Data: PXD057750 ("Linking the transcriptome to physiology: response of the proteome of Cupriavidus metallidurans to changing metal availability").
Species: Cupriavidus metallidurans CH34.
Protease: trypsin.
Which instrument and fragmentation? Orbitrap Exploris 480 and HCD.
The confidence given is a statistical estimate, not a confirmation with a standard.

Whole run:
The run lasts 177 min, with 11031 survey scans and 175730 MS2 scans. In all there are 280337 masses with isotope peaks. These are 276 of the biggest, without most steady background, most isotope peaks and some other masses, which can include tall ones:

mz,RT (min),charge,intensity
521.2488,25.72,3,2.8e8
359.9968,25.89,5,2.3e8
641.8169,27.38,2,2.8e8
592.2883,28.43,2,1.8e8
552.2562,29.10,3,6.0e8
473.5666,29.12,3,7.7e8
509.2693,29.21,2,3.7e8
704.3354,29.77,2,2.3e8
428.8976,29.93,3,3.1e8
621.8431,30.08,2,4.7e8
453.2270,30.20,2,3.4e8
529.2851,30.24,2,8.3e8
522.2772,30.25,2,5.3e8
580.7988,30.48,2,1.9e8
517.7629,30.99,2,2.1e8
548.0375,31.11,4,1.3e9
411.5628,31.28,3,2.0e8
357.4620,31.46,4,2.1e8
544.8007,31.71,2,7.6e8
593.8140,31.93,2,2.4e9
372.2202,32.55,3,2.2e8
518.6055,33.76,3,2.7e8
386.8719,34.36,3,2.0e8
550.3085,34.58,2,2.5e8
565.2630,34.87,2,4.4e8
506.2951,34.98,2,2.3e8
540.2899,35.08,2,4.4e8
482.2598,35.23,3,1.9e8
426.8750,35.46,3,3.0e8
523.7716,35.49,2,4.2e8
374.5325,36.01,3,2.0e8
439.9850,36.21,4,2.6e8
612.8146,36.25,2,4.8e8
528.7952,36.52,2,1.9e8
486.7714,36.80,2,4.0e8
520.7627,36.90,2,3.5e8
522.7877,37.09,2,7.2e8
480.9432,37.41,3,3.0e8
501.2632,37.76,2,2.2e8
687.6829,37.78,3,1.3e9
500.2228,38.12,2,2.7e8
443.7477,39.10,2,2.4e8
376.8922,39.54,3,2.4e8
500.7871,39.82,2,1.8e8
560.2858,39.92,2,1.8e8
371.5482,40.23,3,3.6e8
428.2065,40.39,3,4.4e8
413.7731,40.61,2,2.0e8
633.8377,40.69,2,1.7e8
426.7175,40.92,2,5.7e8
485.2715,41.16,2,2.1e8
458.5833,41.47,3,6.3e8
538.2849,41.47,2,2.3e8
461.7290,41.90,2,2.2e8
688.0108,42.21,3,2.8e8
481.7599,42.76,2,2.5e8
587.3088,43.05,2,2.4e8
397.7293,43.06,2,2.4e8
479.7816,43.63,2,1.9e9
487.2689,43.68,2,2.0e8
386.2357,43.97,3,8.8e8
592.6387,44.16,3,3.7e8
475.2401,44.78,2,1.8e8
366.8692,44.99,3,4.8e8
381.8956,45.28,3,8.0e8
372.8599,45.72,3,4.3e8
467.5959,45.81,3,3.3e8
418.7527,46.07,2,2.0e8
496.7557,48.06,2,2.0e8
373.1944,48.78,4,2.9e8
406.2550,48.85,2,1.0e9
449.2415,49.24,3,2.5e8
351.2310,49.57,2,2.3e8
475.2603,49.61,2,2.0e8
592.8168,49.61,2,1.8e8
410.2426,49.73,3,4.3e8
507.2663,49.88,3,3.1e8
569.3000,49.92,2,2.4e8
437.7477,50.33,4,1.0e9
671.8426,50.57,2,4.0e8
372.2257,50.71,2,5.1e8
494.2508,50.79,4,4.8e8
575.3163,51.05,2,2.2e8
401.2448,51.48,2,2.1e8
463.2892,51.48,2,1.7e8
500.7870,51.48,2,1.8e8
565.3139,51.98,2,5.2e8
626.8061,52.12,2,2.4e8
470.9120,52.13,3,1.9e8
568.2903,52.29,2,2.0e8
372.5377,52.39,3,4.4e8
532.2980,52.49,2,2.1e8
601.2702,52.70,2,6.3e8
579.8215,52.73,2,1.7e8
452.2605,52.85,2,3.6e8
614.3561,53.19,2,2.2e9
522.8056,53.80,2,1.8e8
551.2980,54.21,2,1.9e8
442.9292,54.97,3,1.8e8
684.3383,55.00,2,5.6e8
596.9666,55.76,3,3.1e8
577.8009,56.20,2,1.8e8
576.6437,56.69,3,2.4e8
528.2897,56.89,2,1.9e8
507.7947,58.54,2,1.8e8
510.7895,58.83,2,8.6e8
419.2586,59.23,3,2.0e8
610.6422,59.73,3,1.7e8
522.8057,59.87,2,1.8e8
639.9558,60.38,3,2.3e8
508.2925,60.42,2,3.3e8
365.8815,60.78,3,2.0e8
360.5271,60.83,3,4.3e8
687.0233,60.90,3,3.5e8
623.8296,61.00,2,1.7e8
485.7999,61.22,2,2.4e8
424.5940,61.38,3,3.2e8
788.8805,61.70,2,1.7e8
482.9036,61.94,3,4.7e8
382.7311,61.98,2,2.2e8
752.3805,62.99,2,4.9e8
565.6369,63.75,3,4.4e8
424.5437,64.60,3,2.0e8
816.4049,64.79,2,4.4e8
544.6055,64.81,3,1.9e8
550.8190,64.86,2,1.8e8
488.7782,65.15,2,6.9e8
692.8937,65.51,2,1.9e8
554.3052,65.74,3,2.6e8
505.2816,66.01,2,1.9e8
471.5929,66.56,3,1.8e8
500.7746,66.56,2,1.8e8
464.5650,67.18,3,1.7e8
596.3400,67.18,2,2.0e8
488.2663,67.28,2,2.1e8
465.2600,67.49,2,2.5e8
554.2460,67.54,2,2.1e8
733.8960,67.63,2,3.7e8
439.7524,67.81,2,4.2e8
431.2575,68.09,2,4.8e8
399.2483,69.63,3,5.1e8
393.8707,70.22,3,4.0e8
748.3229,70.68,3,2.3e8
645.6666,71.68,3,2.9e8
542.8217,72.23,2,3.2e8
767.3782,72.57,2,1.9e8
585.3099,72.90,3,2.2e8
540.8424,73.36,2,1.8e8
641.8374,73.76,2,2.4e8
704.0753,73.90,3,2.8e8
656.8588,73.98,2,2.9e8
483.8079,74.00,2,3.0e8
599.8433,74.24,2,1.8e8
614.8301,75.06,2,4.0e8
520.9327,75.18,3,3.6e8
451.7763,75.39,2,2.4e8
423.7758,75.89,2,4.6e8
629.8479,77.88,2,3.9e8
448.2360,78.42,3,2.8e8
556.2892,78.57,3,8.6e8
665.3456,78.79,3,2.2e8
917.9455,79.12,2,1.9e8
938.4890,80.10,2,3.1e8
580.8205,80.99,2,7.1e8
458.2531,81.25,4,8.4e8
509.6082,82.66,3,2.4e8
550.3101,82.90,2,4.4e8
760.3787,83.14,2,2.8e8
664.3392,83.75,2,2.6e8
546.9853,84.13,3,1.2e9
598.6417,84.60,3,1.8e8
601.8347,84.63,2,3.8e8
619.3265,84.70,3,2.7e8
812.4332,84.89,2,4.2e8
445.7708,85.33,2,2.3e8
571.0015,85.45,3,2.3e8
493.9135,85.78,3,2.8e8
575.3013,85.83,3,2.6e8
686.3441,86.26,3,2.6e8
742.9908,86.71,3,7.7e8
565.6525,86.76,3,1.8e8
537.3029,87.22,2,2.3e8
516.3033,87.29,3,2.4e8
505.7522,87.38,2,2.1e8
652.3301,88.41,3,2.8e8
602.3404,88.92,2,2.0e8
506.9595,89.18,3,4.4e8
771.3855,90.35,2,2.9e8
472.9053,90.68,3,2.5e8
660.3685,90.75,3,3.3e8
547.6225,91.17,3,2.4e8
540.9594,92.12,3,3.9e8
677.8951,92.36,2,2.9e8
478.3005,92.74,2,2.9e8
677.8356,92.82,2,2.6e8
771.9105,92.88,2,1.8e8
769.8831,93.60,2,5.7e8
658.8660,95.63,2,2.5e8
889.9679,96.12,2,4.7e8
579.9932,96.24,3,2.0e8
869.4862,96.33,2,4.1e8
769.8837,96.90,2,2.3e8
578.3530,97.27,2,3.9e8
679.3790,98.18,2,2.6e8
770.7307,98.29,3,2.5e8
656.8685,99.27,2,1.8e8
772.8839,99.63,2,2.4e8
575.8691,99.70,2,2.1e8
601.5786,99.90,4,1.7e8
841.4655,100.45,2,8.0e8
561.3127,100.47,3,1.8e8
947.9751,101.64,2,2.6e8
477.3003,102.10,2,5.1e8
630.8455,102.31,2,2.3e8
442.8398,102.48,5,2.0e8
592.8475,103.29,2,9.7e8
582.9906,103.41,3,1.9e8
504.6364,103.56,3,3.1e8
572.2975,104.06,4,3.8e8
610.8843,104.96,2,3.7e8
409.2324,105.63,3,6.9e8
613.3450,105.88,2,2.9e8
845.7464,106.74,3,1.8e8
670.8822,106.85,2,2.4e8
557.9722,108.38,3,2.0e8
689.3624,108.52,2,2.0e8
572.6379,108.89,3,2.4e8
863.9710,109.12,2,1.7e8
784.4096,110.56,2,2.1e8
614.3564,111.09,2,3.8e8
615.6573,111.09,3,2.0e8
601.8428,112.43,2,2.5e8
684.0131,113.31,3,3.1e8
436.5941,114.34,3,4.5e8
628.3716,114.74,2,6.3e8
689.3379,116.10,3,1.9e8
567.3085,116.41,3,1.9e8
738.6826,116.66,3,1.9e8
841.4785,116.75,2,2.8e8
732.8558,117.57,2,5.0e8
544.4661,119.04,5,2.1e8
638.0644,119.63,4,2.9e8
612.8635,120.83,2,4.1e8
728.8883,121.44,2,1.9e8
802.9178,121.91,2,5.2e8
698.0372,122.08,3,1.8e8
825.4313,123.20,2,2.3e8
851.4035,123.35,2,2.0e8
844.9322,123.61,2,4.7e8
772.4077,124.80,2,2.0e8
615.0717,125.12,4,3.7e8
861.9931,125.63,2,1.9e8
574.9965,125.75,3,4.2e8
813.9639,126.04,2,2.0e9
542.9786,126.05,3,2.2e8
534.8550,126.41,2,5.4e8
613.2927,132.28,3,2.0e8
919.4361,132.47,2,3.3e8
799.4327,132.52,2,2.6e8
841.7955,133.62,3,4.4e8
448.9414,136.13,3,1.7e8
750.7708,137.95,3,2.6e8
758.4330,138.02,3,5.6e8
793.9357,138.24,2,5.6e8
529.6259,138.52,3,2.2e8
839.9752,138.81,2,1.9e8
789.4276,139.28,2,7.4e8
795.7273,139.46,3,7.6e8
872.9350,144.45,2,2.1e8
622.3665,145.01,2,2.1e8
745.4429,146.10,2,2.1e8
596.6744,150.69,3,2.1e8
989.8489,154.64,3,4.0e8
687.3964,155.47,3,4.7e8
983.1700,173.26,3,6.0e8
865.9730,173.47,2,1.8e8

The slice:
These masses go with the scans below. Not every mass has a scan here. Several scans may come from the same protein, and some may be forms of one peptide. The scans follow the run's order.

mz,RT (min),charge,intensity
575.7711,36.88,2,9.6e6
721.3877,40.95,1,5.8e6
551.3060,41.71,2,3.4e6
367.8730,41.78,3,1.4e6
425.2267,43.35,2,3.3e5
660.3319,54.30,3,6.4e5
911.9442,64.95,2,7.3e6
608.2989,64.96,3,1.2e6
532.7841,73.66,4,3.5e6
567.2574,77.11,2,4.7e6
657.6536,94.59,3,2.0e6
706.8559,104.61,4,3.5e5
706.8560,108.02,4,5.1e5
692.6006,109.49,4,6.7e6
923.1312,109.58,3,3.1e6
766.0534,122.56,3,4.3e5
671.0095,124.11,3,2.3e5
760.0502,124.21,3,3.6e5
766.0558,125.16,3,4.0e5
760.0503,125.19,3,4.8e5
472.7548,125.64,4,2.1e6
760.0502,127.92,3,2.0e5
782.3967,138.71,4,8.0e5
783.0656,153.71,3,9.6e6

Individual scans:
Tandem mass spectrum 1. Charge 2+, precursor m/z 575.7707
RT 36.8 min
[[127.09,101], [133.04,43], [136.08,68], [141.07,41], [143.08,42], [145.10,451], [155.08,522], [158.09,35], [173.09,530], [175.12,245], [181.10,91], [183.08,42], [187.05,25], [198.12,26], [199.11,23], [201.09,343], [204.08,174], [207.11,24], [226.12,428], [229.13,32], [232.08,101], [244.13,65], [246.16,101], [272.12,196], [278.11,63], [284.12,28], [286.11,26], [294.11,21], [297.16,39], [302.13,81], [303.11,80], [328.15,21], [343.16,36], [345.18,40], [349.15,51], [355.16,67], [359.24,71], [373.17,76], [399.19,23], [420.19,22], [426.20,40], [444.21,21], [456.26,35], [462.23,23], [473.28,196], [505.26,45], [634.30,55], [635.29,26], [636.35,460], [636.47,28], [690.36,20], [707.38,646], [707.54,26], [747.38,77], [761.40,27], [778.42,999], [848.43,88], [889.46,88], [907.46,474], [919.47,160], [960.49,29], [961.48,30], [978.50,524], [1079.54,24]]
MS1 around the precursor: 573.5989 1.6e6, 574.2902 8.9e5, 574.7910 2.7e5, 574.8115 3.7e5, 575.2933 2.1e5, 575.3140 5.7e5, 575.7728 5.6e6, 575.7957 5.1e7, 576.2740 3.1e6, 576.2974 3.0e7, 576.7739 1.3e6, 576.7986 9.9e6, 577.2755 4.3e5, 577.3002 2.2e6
Marked peaks: y1 +R 175.12 | y4 +AMQ 505.26 | y5 +E 634.30 | y6 +L 747.38 | y7 +T 848.43 | y8 +A 919.47 | b2 +C(+57.02)A 232.08 | b3 +A 303.11 | y1-NH3 158.09 | a1 133.04 | a2 204.08
Hits:
* C(+57.02)AATLEAMQR, 90%
Apparently also in the isolation window: ATAEAAYNIAR (2+, m/z 575.80): b2 173.09 | b3 244.13 | y2 246.16 | y3 359.24 | b4 373.17 | b5 444.21 | y4 473.28 | y5 636.35 | y6 707.38 | y7 778.42 | y8 907.46 | y9 978.50

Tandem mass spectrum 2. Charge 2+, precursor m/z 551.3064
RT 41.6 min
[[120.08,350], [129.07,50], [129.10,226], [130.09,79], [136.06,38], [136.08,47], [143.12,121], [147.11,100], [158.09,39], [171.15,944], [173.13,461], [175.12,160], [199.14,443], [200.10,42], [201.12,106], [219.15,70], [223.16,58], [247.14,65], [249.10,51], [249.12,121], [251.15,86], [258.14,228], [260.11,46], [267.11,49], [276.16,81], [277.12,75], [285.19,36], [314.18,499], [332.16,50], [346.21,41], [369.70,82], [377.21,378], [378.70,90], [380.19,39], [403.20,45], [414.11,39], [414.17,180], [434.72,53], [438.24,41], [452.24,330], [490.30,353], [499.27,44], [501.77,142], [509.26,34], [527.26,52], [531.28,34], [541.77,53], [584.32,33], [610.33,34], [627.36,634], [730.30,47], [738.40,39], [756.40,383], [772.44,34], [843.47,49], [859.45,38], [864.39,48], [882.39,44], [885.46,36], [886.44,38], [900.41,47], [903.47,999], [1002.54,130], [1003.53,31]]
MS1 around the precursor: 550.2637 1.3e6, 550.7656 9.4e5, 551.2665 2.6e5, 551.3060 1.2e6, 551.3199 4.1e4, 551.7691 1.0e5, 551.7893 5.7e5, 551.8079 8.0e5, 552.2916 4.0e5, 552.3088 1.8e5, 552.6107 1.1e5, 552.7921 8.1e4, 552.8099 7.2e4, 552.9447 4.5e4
Marked peaks: y1 +R 175.12 | y3 +TT 377.21 | y4 +I 490.30 | y5 +H 627.36 | y5++ 314.18 | y6 +E 756.40 | y6++ 378.70 | y7 +F 903.47 | y7++ 452.24 | y8 +V 1002.54 | y8++ 501.77 | b2 +VV 199.14 | b3 +F 346.21 | y1-NH3 158.09 | y5-NH3 610.33 | y6-H2O 738.40 | y6-H2O++ 369.70 | y7-H2O 885.46 | y7-NH3 886.44 | a2 171.15 | int VF-CO 219.15 | int HI-CO 223.16 | int VF 247.14 | int EH-H2O 249.10 | int FE-CO 249.12 | int HI 251.15 | int EH 267.11 | int FE 277.12 | int EHI 380.19 | int FEH 414.17 | int FEHI 527.26 | F immonium 120.08
Hits:
* VVFEHITTR, 99%

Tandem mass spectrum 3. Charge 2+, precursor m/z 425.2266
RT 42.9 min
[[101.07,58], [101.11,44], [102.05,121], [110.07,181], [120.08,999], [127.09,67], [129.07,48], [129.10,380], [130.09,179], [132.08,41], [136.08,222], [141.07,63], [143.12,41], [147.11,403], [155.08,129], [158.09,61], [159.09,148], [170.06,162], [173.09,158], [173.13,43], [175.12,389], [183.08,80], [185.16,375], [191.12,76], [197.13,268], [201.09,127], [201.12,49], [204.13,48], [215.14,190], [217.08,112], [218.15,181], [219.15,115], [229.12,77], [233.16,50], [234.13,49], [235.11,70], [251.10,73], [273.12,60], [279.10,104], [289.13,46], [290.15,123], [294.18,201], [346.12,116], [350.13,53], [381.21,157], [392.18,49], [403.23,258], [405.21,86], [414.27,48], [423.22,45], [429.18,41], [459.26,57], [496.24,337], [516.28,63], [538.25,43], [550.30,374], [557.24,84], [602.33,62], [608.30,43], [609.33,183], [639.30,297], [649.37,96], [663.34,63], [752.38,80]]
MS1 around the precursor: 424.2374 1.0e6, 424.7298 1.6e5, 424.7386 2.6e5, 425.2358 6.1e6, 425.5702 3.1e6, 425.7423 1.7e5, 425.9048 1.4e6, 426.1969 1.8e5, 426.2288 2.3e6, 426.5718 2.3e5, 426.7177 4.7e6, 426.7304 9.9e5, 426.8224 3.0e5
Marked peaks: y1 +R 175.12 | y2 +D 290.15 | y3 +I 403.23 | y4 +F 550.30 | y5 +V 649.37 | b2 +EA 201.09 | y1-NH3 158.09 | y2-NH3 273.12 | b2-H2O 183.08 | a1 102.05 | a2 173.09 | F immonium 120.08
Hits:
* EAVFIDR, 95%

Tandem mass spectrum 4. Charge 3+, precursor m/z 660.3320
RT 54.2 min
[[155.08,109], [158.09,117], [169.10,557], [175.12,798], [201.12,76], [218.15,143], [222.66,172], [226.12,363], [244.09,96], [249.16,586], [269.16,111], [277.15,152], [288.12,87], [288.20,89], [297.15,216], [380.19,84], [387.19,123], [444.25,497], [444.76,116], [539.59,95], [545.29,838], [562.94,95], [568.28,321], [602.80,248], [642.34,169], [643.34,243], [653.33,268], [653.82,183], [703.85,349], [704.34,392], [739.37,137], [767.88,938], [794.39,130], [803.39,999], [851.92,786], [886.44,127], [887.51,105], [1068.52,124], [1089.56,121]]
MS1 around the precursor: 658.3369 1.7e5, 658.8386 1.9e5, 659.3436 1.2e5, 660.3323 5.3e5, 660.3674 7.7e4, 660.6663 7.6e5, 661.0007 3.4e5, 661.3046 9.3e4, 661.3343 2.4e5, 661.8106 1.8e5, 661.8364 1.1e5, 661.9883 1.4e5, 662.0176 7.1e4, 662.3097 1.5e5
Marked peaks: y1 +R 175.12 | y3++ +IR 222.66 | y8 887.51 | y10 +SD 1089.56 | y10++ 545.29 | y11++ +N(+0.98) 602.80 | y12++ +T 653.33 | y13++ +T 703.85 | y14++ +A 739.37 | y15++ +G 767.88 | y16++ +A 803.39 | y17++ +P 851.92 | y17+++ 568.28 | b2 +LY 277.15 | y1-NH3 158.09 | y16-H2O++ 794.39 | a2 249.16 | int PA 169.10 | int VT 201.12 | int PAG 226.12 | int DAG 244.09 | int PAGA 297.15 | y13++ isotope 704.34
Hits:
* LYPAGATTN(+0.98)SDAGVTDIRR, 99%

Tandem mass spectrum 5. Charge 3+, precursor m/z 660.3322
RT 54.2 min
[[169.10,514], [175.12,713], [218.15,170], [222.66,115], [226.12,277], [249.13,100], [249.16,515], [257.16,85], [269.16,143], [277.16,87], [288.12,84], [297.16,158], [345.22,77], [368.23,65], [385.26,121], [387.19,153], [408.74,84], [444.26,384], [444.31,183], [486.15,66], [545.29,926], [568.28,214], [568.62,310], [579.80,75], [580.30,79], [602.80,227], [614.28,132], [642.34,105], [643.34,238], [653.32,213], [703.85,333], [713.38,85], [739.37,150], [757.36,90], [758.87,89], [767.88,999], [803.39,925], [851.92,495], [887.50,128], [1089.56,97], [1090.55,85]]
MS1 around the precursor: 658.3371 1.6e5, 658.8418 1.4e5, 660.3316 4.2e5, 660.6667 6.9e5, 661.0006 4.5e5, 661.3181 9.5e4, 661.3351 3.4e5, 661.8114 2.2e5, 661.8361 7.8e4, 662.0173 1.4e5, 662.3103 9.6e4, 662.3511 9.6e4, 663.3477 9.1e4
The same precursor as scan 4 and at about the same time. Shared peaks include that scan's y11++, y12++, y13++, y14++, y15++, y16++, y17++ and y17+++.
Marked peaks: y1 +R 175.12 | y3++ +IR 222.66 | y7++ 408.74 | y8 +A 887.50 | y8++ 444.26 | y10 +SD 1089.56 | y10++ 545.29 | y11++ +N(+0.98) 602.80 | y12++ +T 653.32 | y13++ +T 703.85 | y14++ +A 739.37 | y15++ +G 767.88 | y16++ +A 803.39 | y17++ +P 851.92 | y17+++ 568.28 | b2 +LY 277.16 | y15-H2O++ 758.87 | a2 249.16 | int PA 169.10 | int PAG 226.12 | int PAGA 297.16 | y17+++ isotope 568.62
Hits:
* LYPAGATTN(+0.98)SDAGVTDIRR, 99%

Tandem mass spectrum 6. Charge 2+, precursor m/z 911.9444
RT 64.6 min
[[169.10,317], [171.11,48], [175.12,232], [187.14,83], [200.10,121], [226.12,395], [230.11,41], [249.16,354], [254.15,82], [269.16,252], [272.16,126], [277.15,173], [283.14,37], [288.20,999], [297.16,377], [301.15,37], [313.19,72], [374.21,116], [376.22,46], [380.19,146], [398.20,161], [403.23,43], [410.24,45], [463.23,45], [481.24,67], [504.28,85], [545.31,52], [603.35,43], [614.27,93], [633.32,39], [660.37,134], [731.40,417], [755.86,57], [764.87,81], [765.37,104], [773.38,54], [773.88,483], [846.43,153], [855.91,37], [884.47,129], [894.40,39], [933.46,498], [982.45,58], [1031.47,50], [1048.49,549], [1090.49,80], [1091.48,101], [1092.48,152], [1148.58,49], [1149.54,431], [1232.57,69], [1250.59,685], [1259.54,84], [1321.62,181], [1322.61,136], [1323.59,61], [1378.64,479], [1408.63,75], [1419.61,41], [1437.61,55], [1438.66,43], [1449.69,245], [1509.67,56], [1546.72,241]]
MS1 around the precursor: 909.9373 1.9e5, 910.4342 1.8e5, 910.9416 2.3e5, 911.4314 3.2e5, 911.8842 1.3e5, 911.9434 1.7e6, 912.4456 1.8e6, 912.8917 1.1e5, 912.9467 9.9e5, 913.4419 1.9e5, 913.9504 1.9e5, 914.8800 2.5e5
Relative to scan 4, the neutral mass is about 156.10 Da lighter. The peaks in common include scan 4's b2 and y1. Moved by the same mass, divided by the ion's charge: that scan's y8 to 731.40 (y7 here), y10 to 933.46 (y9 here), y17++ to 773.88 (y16++ here).
Marked peaks: y1 +R 175.12 | y2 +I 288.20 | y3 +D 403.23 | y4 +T 504.28 | y5 +V 603.35 | y6 +G 660.37 | y7 +A 731.40 | y8 +D 846.43 | y9 +S 933.46 | y10 +N(+0.98) 1048.49 | y11 +T 1149.54 | y12 +T 1250.59 | y13 +A 1321.62 | y14 +G 1378.64 | y15 +A 1449.69 | y16 +P 1546.72 | y16++ 773.88 | b2 +LY 277.15 | b11 1092.48 | y10-NH3 1031.47 | y12-H2O 1232.57 | y16-H2O++ 764.87 | a2 249.16 | int PA 169.10 | int AGA 200.10 | int PAG 226.12 | int GAT 230.11 | int PAGA 297.16 | int AGAT 301.15 | int PAGAT 398.20 | y16-H2O++ isotope 765.37
Hits:
* LYPAGATTN(+0.98)SDAGVTDIR, 99%

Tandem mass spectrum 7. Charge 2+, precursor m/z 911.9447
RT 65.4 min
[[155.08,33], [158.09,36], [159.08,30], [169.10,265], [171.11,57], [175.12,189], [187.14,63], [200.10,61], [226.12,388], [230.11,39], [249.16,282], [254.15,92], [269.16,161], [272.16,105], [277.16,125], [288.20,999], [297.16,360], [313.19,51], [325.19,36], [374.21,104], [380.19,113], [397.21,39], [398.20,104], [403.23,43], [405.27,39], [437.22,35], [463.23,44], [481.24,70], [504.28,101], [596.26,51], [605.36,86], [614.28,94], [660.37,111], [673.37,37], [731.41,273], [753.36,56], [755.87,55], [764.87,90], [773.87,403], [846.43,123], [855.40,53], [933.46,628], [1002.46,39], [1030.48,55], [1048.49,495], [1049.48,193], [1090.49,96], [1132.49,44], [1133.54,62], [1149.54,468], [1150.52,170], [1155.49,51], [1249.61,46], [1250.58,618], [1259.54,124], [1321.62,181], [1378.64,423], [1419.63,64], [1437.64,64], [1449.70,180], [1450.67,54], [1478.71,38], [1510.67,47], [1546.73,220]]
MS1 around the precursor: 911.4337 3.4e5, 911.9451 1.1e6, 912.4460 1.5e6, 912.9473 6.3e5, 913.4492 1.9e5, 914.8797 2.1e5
The same precursor as scan 6. Shared peaks include scan 6's y9, y10, y11, y12, y13, y14, y16 and y16++.
Marked peaks: y1 +R 175.12 | y2 +I 288.20 | y3 +D 403.23 | y4 +T 504.28 | y6 +GV 660.37 | y7 +A 731.41 | y8 +D 846.43 | y9 +S 933.46 | y10 +N(+0.98) 1048.49 | y11 +T 1149.54 | y12 +T 1250.58 | y13 +A 1321.62 | y14 +G 1378.64 | y16 +PA 1546.73 | y16++ 773.87 | y17++ +Y 855.40 | b2 +LY 277.16 | b3 +P 374.21 | y1-NH3 158.09 | y10-H2O 1030.48 | y16-H2O++ 764.87 | a2 249.16 | int PA 169.10 | int AGA 200.10 | int PAG 226.12 | int GAT 230.11 | int PAGA 297.16 | int PAGAT 398.20
Hits:
* LYPAGATTN(+0.98)SDAGVTDIR, 99%

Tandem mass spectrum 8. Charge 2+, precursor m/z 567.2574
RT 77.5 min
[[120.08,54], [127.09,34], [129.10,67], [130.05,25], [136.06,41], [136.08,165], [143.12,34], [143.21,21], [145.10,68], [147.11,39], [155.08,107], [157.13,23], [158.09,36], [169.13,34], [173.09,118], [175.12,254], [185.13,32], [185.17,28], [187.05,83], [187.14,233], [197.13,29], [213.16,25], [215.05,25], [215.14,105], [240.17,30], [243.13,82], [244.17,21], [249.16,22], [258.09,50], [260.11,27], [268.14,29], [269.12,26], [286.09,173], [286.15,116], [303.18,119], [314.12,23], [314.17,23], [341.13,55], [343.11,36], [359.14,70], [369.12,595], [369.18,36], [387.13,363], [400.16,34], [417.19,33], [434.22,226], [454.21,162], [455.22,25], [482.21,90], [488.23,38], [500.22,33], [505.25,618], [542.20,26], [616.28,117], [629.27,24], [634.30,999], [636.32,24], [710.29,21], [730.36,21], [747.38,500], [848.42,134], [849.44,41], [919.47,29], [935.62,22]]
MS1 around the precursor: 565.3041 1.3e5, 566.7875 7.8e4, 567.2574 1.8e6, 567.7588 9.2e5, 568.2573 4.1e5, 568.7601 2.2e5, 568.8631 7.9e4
Compared with scan 1, this peptide measures about 17.03 Da lighter. Recurring here: scan 1's y1, y4, y5, y6, y7 and y8. Shifted by that mass: scan 1's b2 to 215.05, b3 to 286.09.
Marked peaks: y1 +R 175.12 | y2 +Q 303.18 | y3 +M 434.22 | y4 +A 505.25 | y5 +E 634.30 | y6 +L 747.38 | y7 +T 848.42 | y8 +A 919.47 | b2 +C(+39.99)A 215.05 | b3 +A 286.09 | b4 +T 387.13 | b5 +L 500.22 | y1-NH3 158.09 | y2-NH3 286.15 | y3-NH3 417.19 | y4-NH3 488.23 | y5-H2O 616.28 | y6-NH3 730.36 | b4-H2O 369.12 | b5-H2O 482.21 | a2 187.05 | a3 258.09 | a4 359.14 | int AT-CO 145.10 | int AT-H2O 155.08 | int AT 173.09 | int TL-CO 187.14 | int TL-H2O 197.13 | int TL 215.14 | int LE 243.13 | int MQ 260.11 | int LEA 314.17
Hits:
* C(+39.99)AATLEAMQR, 75%
* something else, 25%

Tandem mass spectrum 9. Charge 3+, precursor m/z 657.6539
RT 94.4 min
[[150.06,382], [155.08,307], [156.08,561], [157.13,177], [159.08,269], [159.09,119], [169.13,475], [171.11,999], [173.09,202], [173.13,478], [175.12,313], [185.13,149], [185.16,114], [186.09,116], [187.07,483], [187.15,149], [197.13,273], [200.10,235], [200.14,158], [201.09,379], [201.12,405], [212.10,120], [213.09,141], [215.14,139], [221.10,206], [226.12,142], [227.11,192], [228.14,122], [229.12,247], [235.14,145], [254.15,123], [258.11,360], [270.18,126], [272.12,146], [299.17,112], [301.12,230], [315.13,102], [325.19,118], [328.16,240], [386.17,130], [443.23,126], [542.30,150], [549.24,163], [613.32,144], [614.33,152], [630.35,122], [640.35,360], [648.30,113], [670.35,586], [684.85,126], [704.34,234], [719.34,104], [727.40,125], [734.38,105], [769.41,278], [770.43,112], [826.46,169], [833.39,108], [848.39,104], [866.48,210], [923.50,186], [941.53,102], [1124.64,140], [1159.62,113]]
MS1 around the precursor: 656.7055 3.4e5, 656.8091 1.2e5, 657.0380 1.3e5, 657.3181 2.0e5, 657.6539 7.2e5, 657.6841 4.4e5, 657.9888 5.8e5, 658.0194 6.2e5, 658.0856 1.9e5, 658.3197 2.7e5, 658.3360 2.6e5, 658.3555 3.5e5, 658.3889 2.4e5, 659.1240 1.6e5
Marked peaks: y1 +H 156.08 | y2 +A 227.11 | y3 +T 328.16 | y5 +TI 542.30 | y6 +A 613.32 | y7 +G 670.35 | y8 +V 769.41 | y9 +P 866.48 | y10 +G 923.50 | b2 +DA 187.07 | b3 +A 258.11 | b4 +Q 386.17 | b5 +Y 549.24 | b6 +V 648.30 | b7 +A 719.34 | b8 +E 848.39 | a2 159.08 | int VGA 228.14 | int GPV 254.15 | int AEA 272.12 | int PVGA 325.19
Hits:
* DAAQYVAEAEGPVGATITAH, 99%

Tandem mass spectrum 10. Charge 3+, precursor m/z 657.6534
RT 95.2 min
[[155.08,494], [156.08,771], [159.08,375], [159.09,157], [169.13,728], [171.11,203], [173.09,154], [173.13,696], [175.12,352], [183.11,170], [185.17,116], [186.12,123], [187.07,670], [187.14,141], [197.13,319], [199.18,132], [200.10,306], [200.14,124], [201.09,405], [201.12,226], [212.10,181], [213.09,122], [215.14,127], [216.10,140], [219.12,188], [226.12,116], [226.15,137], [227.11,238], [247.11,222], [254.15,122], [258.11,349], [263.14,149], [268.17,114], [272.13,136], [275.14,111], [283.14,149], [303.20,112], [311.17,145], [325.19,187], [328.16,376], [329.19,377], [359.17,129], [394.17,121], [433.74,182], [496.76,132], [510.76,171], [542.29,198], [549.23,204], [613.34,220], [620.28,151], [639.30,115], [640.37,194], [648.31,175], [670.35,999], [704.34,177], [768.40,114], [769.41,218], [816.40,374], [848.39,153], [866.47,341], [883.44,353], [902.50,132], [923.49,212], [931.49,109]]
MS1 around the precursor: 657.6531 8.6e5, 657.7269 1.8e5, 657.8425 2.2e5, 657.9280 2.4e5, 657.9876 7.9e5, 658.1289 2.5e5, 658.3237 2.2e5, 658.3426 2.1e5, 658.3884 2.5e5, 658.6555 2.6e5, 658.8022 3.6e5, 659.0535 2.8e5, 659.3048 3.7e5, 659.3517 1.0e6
The same precursor as scan 9. The peaks in common include that scan's y2, y3, y5, y6, y7, y8, y9 and y10.
Marked peaks: y1 +H 156.08 | y2 +A 227.11 | y3 +T 328.16 | y5 +TI 542.29 | y6 +A 613.34 | y7 +G 670.35 | y8 +V 769.41 | y9 +P 866.47 | y9++ 433.74 | y10 +G 923.49 | b2 +DA 187.07 | b3 +A 258.11 | b5 +QY 549.23 | b6 +V 648.31 | b8 +AE 848.39 | a2 159.08 | int GPV 254.15 | int AEA 272.13 | int GPVG 311.17 | int PVGA 325.19
Hits:
* DAAQYVAEAEGPVGATITAH, 99%

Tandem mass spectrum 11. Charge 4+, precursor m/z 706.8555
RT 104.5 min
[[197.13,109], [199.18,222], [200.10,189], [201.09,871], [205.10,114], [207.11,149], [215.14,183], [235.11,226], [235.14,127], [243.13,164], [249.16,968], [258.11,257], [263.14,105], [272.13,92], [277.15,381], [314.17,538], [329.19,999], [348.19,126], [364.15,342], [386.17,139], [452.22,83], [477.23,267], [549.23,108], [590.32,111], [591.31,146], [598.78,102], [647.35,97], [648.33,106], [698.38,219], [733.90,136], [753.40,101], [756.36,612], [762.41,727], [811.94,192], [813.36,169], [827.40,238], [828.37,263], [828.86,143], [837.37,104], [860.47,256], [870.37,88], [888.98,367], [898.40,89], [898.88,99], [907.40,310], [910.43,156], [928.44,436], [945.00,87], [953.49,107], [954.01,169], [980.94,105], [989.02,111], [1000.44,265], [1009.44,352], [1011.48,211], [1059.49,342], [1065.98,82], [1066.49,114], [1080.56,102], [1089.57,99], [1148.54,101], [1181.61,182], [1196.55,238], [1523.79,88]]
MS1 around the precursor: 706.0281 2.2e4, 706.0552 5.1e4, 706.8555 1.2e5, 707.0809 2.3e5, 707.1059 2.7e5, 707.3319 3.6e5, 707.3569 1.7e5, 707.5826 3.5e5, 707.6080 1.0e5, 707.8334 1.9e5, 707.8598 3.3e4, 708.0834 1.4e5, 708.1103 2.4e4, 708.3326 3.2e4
Marked peaks: y3 +YNR 452.22 | y8 1080.56 | y9 +T 1181.61 | y9++ 591.31 | y11++ +TI 698.38 | y12++ +A 733.90 | y13 +G 1523.79 | y13++ 762.41 | y14++ +V 811.94 | y15++ +P 860.47 | y16++ +G 888.98 | y17++ +E 953.49 | y18++ +A 989.02 | b3 +DAA 258.11 | b4 +Q 386.17 | b5 +Y 549.23 | y13-H2O++ 753.40 | y17-NH3++ 945.00 | int AEA 272.13
Hits:
* DAAQYVAEAEGPVGATITAH(+57.02)HLLYNR, 35%
* DAAQYVAEAEGPVGATITAHH(+57.02)LLYNR, 35%
* something else, 30%

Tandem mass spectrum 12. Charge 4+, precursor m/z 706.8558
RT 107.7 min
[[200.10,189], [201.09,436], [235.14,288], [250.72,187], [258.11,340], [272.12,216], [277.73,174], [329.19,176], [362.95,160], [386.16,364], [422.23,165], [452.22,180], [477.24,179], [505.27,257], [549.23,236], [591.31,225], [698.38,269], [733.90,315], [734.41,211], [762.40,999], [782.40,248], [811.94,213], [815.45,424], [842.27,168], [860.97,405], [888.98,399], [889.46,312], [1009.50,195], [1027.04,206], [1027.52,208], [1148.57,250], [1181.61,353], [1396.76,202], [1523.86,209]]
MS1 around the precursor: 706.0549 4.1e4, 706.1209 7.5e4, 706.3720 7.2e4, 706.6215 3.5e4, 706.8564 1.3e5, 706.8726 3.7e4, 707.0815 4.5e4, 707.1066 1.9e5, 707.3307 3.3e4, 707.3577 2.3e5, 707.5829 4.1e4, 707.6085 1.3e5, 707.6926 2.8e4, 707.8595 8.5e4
Marked peaks: y6 815.45 | y7++ +H(+57.02) 505.27 | y9 +TA 1181.61 | y9++ 591.31 | y11++ +TI 698.38 | y12++ +A 733.90 | y13++ +G 762.40 | y14++ +V 811.94 | y16++ +GP 888.98 | b3 +DAA 258.11 | b4 +Q 386.16 | b5 +Y 549.23 | int AE 201.09 | int AEA 272.12
Hits:
* DAAQYVAEAEGPVGATITAH(+57.02)HLLYNR, 35%
* something else, 65%

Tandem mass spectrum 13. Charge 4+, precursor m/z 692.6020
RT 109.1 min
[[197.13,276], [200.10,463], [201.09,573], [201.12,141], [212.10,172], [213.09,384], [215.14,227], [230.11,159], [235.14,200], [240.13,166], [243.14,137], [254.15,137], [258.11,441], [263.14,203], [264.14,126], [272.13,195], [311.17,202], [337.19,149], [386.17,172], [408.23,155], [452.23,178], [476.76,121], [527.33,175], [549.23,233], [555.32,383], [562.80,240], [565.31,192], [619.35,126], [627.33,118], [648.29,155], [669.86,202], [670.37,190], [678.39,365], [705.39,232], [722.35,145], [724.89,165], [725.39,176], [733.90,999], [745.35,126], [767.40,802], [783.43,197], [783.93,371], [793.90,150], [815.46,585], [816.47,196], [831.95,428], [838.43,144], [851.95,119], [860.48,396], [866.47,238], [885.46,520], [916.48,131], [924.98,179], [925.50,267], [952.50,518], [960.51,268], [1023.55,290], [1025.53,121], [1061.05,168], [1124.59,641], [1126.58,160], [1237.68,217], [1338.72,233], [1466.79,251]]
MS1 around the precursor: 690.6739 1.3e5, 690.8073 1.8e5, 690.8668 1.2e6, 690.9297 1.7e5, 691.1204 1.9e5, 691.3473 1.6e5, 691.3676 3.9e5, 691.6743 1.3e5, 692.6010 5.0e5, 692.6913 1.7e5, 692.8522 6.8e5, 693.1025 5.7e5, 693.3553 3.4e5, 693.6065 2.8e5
Relative to scan 9, this peptide measures about 796.44 Da heavier. The peaks in common include that scan's b3, b4, b5 and b6. Shifted by that mass: that scan's y1 to 952.50 (y7 here), y2 to 1023.55 (y8 here), y3 to 1124.59 (y9 here), y5 to 1338.72 (y11 here), y7 to 1466.79 (y13 here).
Marked peaks: y3 +YNR 452.23 | y4 +L 565.31 | y5 +L 678.39 | y6 +H 815.46 | y6++ 408.23 | y7 +H 952.50 | y7++ 476.76 | y8 +A 1023.55 | y9 +T 1124.59 | y9++ 562.80 | y10 +I 1237.68 | y10++ 619.35 | y11 +T 1338.72 | y11++ 669.86 | y12++ +A 705.39 | y13 +G 1466.79 | y13++ 733.90 | y14++ +V 783.43 | y15++ +P 831.95 | y16++ +G 860.48 | y17++ +E 924.98 | y18++ +A 960.51 | b3 +DAA 258.11 | b4 +Q 386.17 | b5 +Y 549.23 | b6 +V 648.29 | y13-H2O++ 724.89 | y13-NH3++ 725.39 | y16-NH3++ 851.95 | y17-NH3++ 916.48 | a3 230.11 | int PV 197.13 | int AQ 200.10 | int AE 201.09 | int TI 215.14 | int YV-CO 235.14 | int GPV 254.15 | int YV 263.14 | int AEA 272.13 | int GPVG 311.17 | y14++ isotope 783.93
Hits:
* DAAQYVAEAEGPVGATITAHHLLYNR, 99%

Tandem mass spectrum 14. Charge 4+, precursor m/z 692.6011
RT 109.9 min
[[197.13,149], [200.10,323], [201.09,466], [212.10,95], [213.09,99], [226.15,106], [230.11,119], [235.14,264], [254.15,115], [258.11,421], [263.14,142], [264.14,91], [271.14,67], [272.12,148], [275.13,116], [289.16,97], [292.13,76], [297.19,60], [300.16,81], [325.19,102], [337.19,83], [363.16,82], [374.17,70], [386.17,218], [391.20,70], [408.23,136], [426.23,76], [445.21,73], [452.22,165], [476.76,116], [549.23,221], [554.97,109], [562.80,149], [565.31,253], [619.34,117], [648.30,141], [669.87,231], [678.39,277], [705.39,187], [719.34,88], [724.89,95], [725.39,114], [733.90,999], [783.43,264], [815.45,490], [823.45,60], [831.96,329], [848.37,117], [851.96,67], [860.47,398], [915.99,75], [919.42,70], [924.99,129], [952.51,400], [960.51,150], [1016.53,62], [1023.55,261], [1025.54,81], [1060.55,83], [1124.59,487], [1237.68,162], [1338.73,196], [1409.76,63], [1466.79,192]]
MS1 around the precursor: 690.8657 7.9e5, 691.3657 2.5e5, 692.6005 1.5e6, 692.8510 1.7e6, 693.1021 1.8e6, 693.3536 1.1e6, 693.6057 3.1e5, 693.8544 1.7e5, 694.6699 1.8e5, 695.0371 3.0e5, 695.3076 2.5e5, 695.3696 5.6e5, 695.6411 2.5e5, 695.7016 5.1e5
The same precursor as scan 13. Shared peaks include that scan's y12++, y13, y13++, y14++, y15++, y16++, y17++ and y18++.
Marked peaks: y2 +NR 289.16 | y3 +Y 452.22 | y4 +L 565.31 | y5 +L 678.39 | y6 +H 815.45 | y6++ 408.23 | y7 +H 952.51 | y7++ 476.76 | y8 +A 1023.55 | y9 +T 1124.59 | y9++ 562.80 | y10 +I 1237.68 | y10++ 619.34 | y11 +T 1338.73 | y11++ 669.87 | y12 +A 1409.76 | y12++ 705.39 | y13 +G 1466.79 | y13++ 733.90 | y14++ +V 783.43 | y15++ +P 831.96 | y15+++ 554.97 | y16++ +G 860.47 | y17++ +E 924.99 | y18++ +A 960.51 | y20++ +AE 1060.55 | b3 +DAA 258.11 | b4 +Q 386.17 | b5 +Y 549.23 | b6 +V 648.30 | b7 +A 719.34 | b8 +E 848.37 | b9 +A 919.42 | y13-H2O++ 724.89 | y15-NH3++ 823.45 | y16-NH3++ 851.96 | y17-H2O++ 915.99 | a3 230.11 | int PV 197.13 | int AQ 200.10 | int AE 201.09 | int YV-CO 235.14 | int GPV 254.15 | int YV 263.14 | int QY-CO 264.14 | int AAQ 271.14 | int AEA 272.12 | int QY 292.13 | int VAE 300.16 | int PVGA 325.19 | int AQY 363.16 | int QYV 391.20 | int PVGAT 426.23 | y13-H2O++ isotope 725.39
Hits:
* DAAQYVAEAEGPVGATITAHHLLYNR, 99%

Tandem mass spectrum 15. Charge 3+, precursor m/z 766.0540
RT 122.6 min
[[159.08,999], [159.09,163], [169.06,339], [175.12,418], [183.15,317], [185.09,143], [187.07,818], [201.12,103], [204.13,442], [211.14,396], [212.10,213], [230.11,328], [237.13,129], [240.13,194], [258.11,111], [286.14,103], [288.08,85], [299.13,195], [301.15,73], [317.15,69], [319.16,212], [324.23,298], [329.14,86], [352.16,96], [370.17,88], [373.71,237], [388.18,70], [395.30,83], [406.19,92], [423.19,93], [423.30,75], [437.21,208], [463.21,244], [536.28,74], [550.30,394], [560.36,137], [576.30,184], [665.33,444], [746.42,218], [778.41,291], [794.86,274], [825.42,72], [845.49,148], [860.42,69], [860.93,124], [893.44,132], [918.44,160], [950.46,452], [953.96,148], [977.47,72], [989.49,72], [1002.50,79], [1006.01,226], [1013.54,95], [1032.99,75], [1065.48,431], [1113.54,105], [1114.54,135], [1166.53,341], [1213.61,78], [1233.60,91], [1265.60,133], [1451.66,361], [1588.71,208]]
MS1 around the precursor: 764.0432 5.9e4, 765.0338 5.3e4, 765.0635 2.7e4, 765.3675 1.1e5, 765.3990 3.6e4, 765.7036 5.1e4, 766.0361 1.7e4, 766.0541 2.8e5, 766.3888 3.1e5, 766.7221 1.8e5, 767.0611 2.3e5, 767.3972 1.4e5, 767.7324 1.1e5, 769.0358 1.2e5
Marked peaks: y1 +R 175.12 | y3 +FD 437.21 | y4 +I 550.30 | y5 +D 665.33 | y6 +I 778.41 | y7 +D 893.44 | y8 +G 950.46 | y9 +D 1065.48 | y10 +T 1166.53 | y11 +V 1265.60 | y13 +GE 1451.66 | y14 +H 1588.71 | y14++ 794.86 | y18++ 1006.01 | b2 +EG 187.07 | b3 +V 286.14 | b8 845.49 | b2-H2O 169.06 | b10-H2O 1013.54 | a2 159.08 | int PL-CO 183.15 | int VT 201.12 | int PL 211.14 | int VH 237.13 | int DGD 288.08 | int PLL 324.23 | int VPLL 423.30 | int PLLVH 560.36
Hits:
* EGVPLLVHGEVTDGDIDIFDR, 99%

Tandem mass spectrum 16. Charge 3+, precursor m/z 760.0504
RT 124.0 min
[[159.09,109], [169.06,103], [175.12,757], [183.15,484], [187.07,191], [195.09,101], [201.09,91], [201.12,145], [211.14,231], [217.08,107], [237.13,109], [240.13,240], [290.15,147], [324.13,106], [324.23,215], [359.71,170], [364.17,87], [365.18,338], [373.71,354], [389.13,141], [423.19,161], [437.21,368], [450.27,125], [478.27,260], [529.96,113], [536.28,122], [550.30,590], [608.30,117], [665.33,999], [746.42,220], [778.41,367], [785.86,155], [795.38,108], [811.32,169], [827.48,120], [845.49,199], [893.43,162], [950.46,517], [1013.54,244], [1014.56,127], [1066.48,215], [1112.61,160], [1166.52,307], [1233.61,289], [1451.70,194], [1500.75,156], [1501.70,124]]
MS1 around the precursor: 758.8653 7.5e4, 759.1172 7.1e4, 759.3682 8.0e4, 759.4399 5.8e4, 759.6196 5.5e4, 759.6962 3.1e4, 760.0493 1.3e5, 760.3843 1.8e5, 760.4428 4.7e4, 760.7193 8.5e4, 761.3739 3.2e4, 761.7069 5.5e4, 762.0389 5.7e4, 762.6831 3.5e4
Marked peaks: none made
Hits: not identified

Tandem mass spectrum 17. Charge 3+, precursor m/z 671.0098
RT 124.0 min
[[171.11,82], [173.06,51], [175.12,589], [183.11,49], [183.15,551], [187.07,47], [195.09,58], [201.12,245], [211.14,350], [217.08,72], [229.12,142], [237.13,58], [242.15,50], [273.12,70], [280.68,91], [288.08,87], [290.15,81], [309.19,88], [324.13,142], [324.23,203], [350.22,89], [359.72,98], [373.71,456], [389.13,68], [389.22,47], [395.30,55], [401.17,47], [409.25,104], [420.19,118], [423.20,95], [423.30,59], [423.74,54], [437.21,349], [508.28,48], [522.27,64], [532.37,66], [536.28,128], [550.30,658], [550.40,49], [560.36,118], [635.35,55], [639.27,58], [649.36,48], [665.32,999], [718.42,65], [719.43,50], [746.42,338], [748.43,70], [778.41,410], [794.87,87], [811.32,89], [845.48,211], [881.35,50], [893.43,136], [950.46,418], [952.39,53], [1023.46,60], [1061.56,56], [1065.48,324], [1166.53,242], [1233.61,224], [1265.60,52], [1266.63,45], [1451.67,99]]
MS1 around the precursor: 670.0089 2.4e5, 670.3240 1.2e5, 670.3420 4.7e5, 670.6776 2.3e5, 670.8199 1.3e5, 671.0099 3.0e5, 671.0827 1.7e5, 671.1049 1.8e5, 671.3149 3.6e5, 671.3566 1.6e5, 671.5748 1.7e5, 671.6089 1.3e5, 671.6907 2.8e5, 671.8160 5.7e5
Against scan 15, the neutral mass is about 285.13 Da lighter. Recurring here: that scan's y6, y7, y8, y9, y10, y11, y13 and y14++. Moved by the same mass: scan 15's b8 to 560.36 (b5 here).
Marked peaks: y1 +R 175.12 | y2 +D 290.15 | y3 +F 437.21 | y4 +I 550.30 | y5 +D 665.32 | y6 +I 778.41 | y7 +D 893.43 | y8 +G 950.46 | y9 +D 1065.48 | y10 +T 1166.53 | y11 +V 1265.60 | y13 +GE 1451.67 | y14++ +H 794.87 | b2 +PL 211.14 | b3 +L 324.23 | b4 +V 423.30 | b5 +H 560.36 | b5++ 280.68 | b6++ +G 309.19 | b7 +E 746.42 | b7++ 373.71 | b8 +V 845.48 | b10 +TD 1061.56 | b12 +GD 1233.61 | y2-NH3 273.12 | y3-NH3 420.19 | b10-H2O++ 522.27 | a2 183.15 | a4 395.30 | a7 718.42 | int DG 173.06 | int VT-H2O 183.11 | int GE 187.07 | int HG 195.09 | int VT 201.12 | int TD 217.08 | int EV 229.12 | int VH 237.13 | int DGD 288.08 | int HGE 324.13 | int LVH 350.22 | int DGDI 401.17 | int VHGE 423.20
Hits:
* PLLVHGEVTDGDIDIFDR, 99%

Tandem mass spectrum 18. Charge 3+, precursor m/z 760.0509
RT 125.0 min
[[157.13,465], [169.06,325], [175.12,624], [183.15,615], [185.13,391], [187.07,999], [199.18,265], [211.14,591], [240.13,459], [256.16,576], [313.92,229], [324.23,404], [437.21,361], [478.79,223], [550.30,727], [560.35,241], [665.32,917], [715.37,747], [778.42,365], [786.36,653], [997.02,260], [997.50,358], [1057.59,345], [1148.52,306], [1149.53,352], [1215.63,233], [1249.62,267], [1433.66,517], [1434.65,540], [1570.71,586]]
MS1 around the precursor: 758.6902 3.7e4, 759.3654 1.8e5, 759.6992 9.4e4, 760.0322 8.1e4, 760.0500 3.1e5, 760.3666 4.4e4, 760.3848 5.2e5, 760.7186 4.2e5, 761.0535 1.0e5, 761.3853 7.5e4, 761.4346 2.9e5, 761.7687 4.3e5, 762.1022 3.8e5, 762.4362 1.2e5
Marked peaks: y1 +R 175.12 | y3 +FD 437.21 | y4 +I 550.30 | y5 +D 665.32 | y6 +I 778.42 | y10 1148.52 | y13 +GEV 1433.66 | y14 +H 1570.71 | y18++ 997.02 | b2 +EG 187.07 | b2-H2O 169.06 | int PL-CO 183.15 | int PL 211.14 | int PLL 324.23 | int PLLVH 560.35 | y13 isotope 1434.65
Hits:
* EGVPLLVHGEVT(-18.01)DGDIDIFDR, 40%
* EGVPLLVHGEVTD(-18.01)GDIDIFDR, 25%
* EGVPLLVHGEVTDGD(-18.01)IDIFDR, 25%
* something else, 10%

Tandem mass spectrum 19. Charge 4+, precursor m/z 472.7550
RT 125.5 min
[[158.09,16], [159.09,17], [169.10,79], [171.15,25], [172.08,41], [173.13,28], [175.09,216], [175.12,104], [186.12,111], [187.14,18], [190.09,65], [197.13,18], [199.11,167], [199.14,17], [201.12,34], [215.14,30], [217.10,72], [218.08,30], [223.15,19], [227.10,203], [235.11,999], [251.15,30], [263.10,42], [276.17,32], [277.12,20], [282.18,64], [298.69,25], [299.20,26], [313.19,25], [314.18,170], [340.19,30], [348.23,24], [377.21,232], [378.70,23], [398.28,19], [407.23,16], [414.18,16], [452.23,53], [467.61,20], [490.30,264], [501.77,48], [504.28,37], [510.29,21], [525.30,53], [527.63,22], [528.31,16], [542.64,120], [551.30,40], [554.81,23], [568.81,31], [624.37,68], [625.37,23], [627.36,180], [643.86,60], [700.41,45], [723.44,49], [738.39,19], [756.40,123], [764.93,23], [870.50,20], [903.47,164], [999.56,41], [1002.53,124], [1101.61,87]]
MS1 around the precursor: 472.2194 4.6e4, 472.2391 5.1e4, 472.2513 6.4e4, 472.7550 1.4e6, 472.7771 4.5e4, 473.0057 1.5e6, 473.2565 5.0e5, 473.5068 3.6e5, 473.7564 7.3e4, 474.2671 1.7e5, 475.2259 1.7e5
Against scan 2, the neutral mass is about 786.39 Da heavier. The peaks in common include that scan's y5, y5++, y6, y6++, y7, y7++, y8 and y8++.
Marked peaks: y1 +R 175.12 | y2 +T 276.17 | y3 +T 377.21 | y4 +I 490.30 | y5 +H 627.36 | y5++ 314.18 | y6 +E 756.40 | y6++ 378.70 | y7 +F 903.47 | y7++ 452.23 | y8 +V 1002.53 | y8++ 501.77 | y9 +V 1101.61 | y9++ 551.30 | y10++ +K(+57.02) 643.86 | y11++ +L 700.41 | y12++ +E 764.93 | y12+++ 510.29 | y13+++ +P 542.64 | y13++++ 407.23 | b2 +DF 263.10 | y1-NH3 158.09 | y6-H2O 738.39 | a2 235.11 | int VV-CO 171.15 | int IT-CO 187.14 | int IT-H2O 197.13 | int PE-CO 199.11 | int VV 199.14 | int IT 215.14 | int HI-CO 223.15 | int PE 227.10 | int HI 251.15 | int FE 277.12 | int PEL 340.19 | int LK(+57.02)V 398.28 | int FEH 414.18 | int PELK(+57.02) 525.30 | int PELK(+57.02)V 624.37 | int PELK(+57.02)VV 723.44
Hits:
* DFPELK(+57.02)VVFEHITTR, 90%

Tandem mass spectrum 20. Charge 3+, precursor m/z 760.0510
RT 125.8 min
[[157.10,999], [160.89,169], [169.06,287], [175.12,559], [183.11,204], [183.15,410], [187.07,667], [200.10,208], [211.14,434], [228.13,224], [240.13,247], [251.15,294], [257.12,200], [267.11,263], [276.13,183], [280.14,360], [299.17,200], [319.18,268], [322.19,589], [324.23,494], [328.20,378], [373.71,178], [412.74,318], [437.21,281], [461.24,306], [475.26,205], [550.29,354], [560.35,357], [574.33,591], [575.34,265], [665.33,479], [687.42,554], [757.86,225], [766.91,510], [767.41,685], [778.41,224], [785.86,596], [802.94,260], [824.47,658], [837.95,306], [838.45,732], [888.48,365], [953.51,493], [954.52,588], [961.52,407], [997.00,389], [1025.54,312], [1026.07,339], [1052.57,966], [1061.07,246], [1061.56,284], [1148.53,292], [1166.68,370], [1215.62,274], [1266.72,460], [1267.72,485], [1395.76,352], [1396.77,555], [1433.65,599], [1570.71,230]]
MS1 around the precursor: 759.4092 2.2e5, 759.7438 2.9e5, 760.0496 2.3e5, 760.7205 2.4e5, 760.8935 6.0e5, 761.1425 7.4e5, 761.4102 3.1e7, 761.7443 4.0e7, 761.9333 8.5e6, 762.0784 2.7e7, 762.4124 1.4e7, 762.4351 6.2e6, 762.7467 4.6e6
Marked peaks: y1 +R 175.12 | y3 +FD 437.21 | y4 +I 550.29 | y5 +D 665.33 | y6 +I 778.41 | y10 1148.53 | y13 +GEV 1433.65 | y14 +H 1570.71 | y14++ 785.86 | y18++ 997.00 | b2 +EG 187.07 | b2-H2O 169.06 | int PLL 324.23
Hits:
* EGVPLLVHGEVT(-18.01)DGDIDIFDR, 40%
* EGVPLLVHGEVTD(-18.01)GDIDIFDR, 25%
* EGVPLLVHGEVTDGD(-18.01)IDIFDR, 25%
* something else, 10%

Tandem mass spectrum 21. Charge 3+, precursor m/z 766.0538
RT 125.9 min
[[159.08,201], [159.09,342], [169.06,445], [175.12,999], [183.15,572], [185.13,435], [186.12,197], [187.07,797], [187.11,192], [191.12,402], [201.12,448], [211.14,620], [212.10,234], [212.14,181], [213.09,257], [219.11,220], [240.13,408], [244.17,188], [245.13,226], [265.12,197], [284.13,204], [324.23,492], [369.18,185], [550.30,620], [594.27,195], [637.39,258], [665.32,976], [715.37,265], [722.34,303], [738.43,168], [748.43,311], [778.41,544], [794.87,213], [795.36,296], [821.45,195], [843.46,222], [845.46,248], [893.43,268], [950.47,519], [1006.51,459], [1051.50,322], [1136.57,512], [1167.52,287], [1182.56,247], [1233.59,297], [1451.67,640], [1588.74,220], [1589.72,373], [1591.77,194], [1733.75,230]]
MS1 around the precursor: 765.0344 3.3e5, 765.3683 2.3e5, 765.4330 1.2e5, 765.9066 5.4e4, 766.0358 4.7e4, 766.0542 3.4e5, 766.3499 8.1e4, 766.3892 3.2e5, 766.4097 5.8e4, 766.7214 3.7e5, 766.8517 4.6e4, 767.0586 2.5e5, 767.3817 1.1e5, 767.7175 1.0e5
The same precursor as scan 15, but 3 min later. Shared peaks include scan 15's y4, y5, y6, y7, y8, y13, y14 and y14++.
Marked peaks: y1 +R 175.12 | y3++ +FD 219.11 | y4 +I 550.30 | y5 +D 665.32 | y6 +I 778.41 | y7 +D 893.43 | y8 +G 950.47 | y13 1451.67 | y14 +H 1588.74 | y14++ 794.87 | b2 +EG 187.07 | b2-H2O 169.06 | a2 159.08 | int PLL 324.23 | y14++ isotope 795.36
Hits:
* EGVPLLVHGEVTDGDIDIFDR, 99%

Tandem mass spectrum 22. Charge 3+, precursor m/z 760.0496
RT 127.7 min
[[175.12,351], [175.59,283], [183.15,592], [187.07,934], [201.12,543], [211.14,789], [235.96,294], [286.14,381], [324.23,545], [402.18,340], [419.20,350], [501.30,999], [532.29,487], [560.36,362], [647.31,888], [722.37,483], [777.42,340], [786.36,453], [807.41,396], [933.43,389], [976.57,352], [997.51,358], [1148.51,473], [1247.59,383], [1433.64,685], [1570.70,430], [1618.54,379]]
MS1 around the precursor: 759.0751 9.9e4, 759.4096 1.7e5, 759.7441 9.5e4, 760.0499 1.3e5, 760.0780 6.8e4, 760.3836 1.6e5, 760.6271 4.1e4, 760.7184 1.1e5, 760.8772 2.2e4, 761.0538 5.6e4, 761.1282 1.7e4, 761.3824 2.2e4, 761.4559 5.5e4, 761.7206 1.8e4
Relative to scan 21, the neutral mass is about 18.01 Da lighter. The peaks in common include that scan's b2 and y1. Moved by the same mass: scan 21's y4 to 532.29, y5 to 647.31, y13 to 1433.64, y14 to 1570.70.
Marked peaks: y1 +R 175.12 | y3 +FD(-18.01) 419.20 | y4 +I 532.29 | y5 +D 647.31 | y10 1148.51 | y11 +V 1247.59 | y13 +GE 1433.64 | y14 +H 1570.70 | b2 +EG 187.07 | b3 +V 286.14 | y3-NH3 402.18 | b16-H2O++ 807.41 | int PL-CO 183.15 | int VT 201.12 | int PL 211.14 | int PLL 324.23
Hits:
* EGVPLLVHGEVTDGDIDIFD(-18.01)R, 85%
* something else, 15%

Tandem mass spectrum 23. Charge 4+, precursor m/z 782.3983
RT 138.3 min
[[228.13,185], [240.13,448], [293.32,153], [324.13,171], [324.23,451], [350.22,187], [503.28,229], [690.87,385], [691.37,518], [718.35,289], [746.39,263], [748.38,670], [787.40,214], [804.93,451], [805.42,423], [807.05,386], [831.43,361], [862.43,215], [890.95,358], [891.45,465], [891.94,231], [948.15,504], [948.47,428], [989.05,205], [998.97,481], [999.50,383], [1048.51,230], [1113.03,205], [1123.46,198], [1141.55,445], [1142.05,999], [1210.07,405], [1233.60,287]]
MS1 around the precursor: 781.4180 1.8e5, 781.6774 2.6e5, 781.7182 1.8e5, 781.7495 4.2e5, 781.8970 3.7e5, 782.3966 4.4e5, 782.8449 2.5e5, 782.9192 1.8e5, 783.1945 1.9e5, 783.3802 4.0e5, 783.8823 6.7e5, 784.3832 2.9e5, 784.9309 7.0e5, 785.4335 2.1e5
Marked peaks: y8++ 503.28 | y11++ +IFD 690.87 | y12++ +D 748.38 | y13++ +I 804.93 | y14++ +D 862.43 | y15++ +G 890.95 | y16++ +D 948.47 | y17++ +T 998.97 | y18++ +V 1048.51 | y19++ +E 1113.03 | y20++ +G 1141.55 | y21++ +H 1210.07 | y21+++ 807.05 | y7-H2O 831.43 | int PLL 324.23 | y11++ isotope 691.37 | y15++ isotope 891.45 | y20++ isotope 1142.05
Hits:
* EGVPLLVHGEVTDGDIDIFDREAVFIDR, 90%

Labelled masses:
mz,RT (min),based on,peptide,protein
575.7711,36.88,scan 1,C(+57.02)AATLEAMQR,pyrC
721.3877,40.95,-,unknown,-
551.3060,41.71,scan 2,VVFEHITTR,pyrC
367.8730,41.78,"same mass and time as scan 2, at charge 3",VVFEHITTR,pyrC
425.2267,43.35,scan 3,EAVFIDR,pyrC
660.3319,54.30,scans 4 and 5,LYPAGATTN(+0.98)SDAGVTDIRR,pyrC
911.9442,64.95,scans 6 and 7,LYPAGATTN(+0.98)SDAGVTDIR,pyrC
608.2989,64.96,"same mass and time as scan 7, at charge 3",LYPAGATTN(+0.98)SDAGVTDIR,pyrC
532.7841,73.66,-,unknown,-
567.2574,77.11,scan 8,C(+39.99)AATLEAMQR (uncertain),"pyrC, if the peptide is right"
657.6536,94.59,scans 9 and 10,DAAQYVAEAEGPVGATITAH,pyrC
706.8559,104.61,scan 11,DAAQYVAEAEGPVGATITAH(+57.02)HLLYNR (only a guess),"pyrC, if the peptide is right"
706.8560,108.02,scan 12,DAAQYVAEAEGPVGATITAH(+57.02)HLLYNR (only a guess),"pyrC, if the peptide is right"
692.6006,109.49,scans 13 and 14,DAAQYVAEAEGPVGATITAHHLLYNR,pyrC
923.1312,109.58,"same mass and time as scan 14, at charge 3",DAAQYVAEAEGPVGATITAHHLLYNR,pyrC
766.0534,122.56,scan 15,EGVPLLVHGEVTDGDIDIFDR,pyrC
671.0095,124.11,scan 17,PLLVHGEVTDGDIDIFDR,pyrC
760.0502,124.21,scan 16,unknown,-
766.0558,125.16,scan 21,EGVPLLVHGEVTDGDIDIFDR,pyrC
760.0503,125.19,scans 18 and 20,EGVPLLVHGEVT(-18.01)DGDIDIFDR (site uncertain),pyrC
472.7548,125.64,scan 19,DFPELK(+57.02)VVFEHITTR,pyrC
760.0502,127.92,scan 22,EGVPLLVHGEVTDGDIDIFD(-18.01)R,pyrC
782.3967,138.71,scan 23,EGVPLLVHGEVTDGDIDIFDREAVFIDR,pyrC
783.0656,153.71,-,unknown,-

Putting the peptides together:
- Scans 1, 2, 3, 4, 5, 6, 7, 9, 10, 13, 14, 15, 17, 18, 19, 20, 21, 22 and 23: 11 peptides of Dihydroorotase (pyrC, Q1LRD4). These scans cover residues 101-157 and 165-205 of its 344 residues. Scans 8, 11 and 12 may belong here too.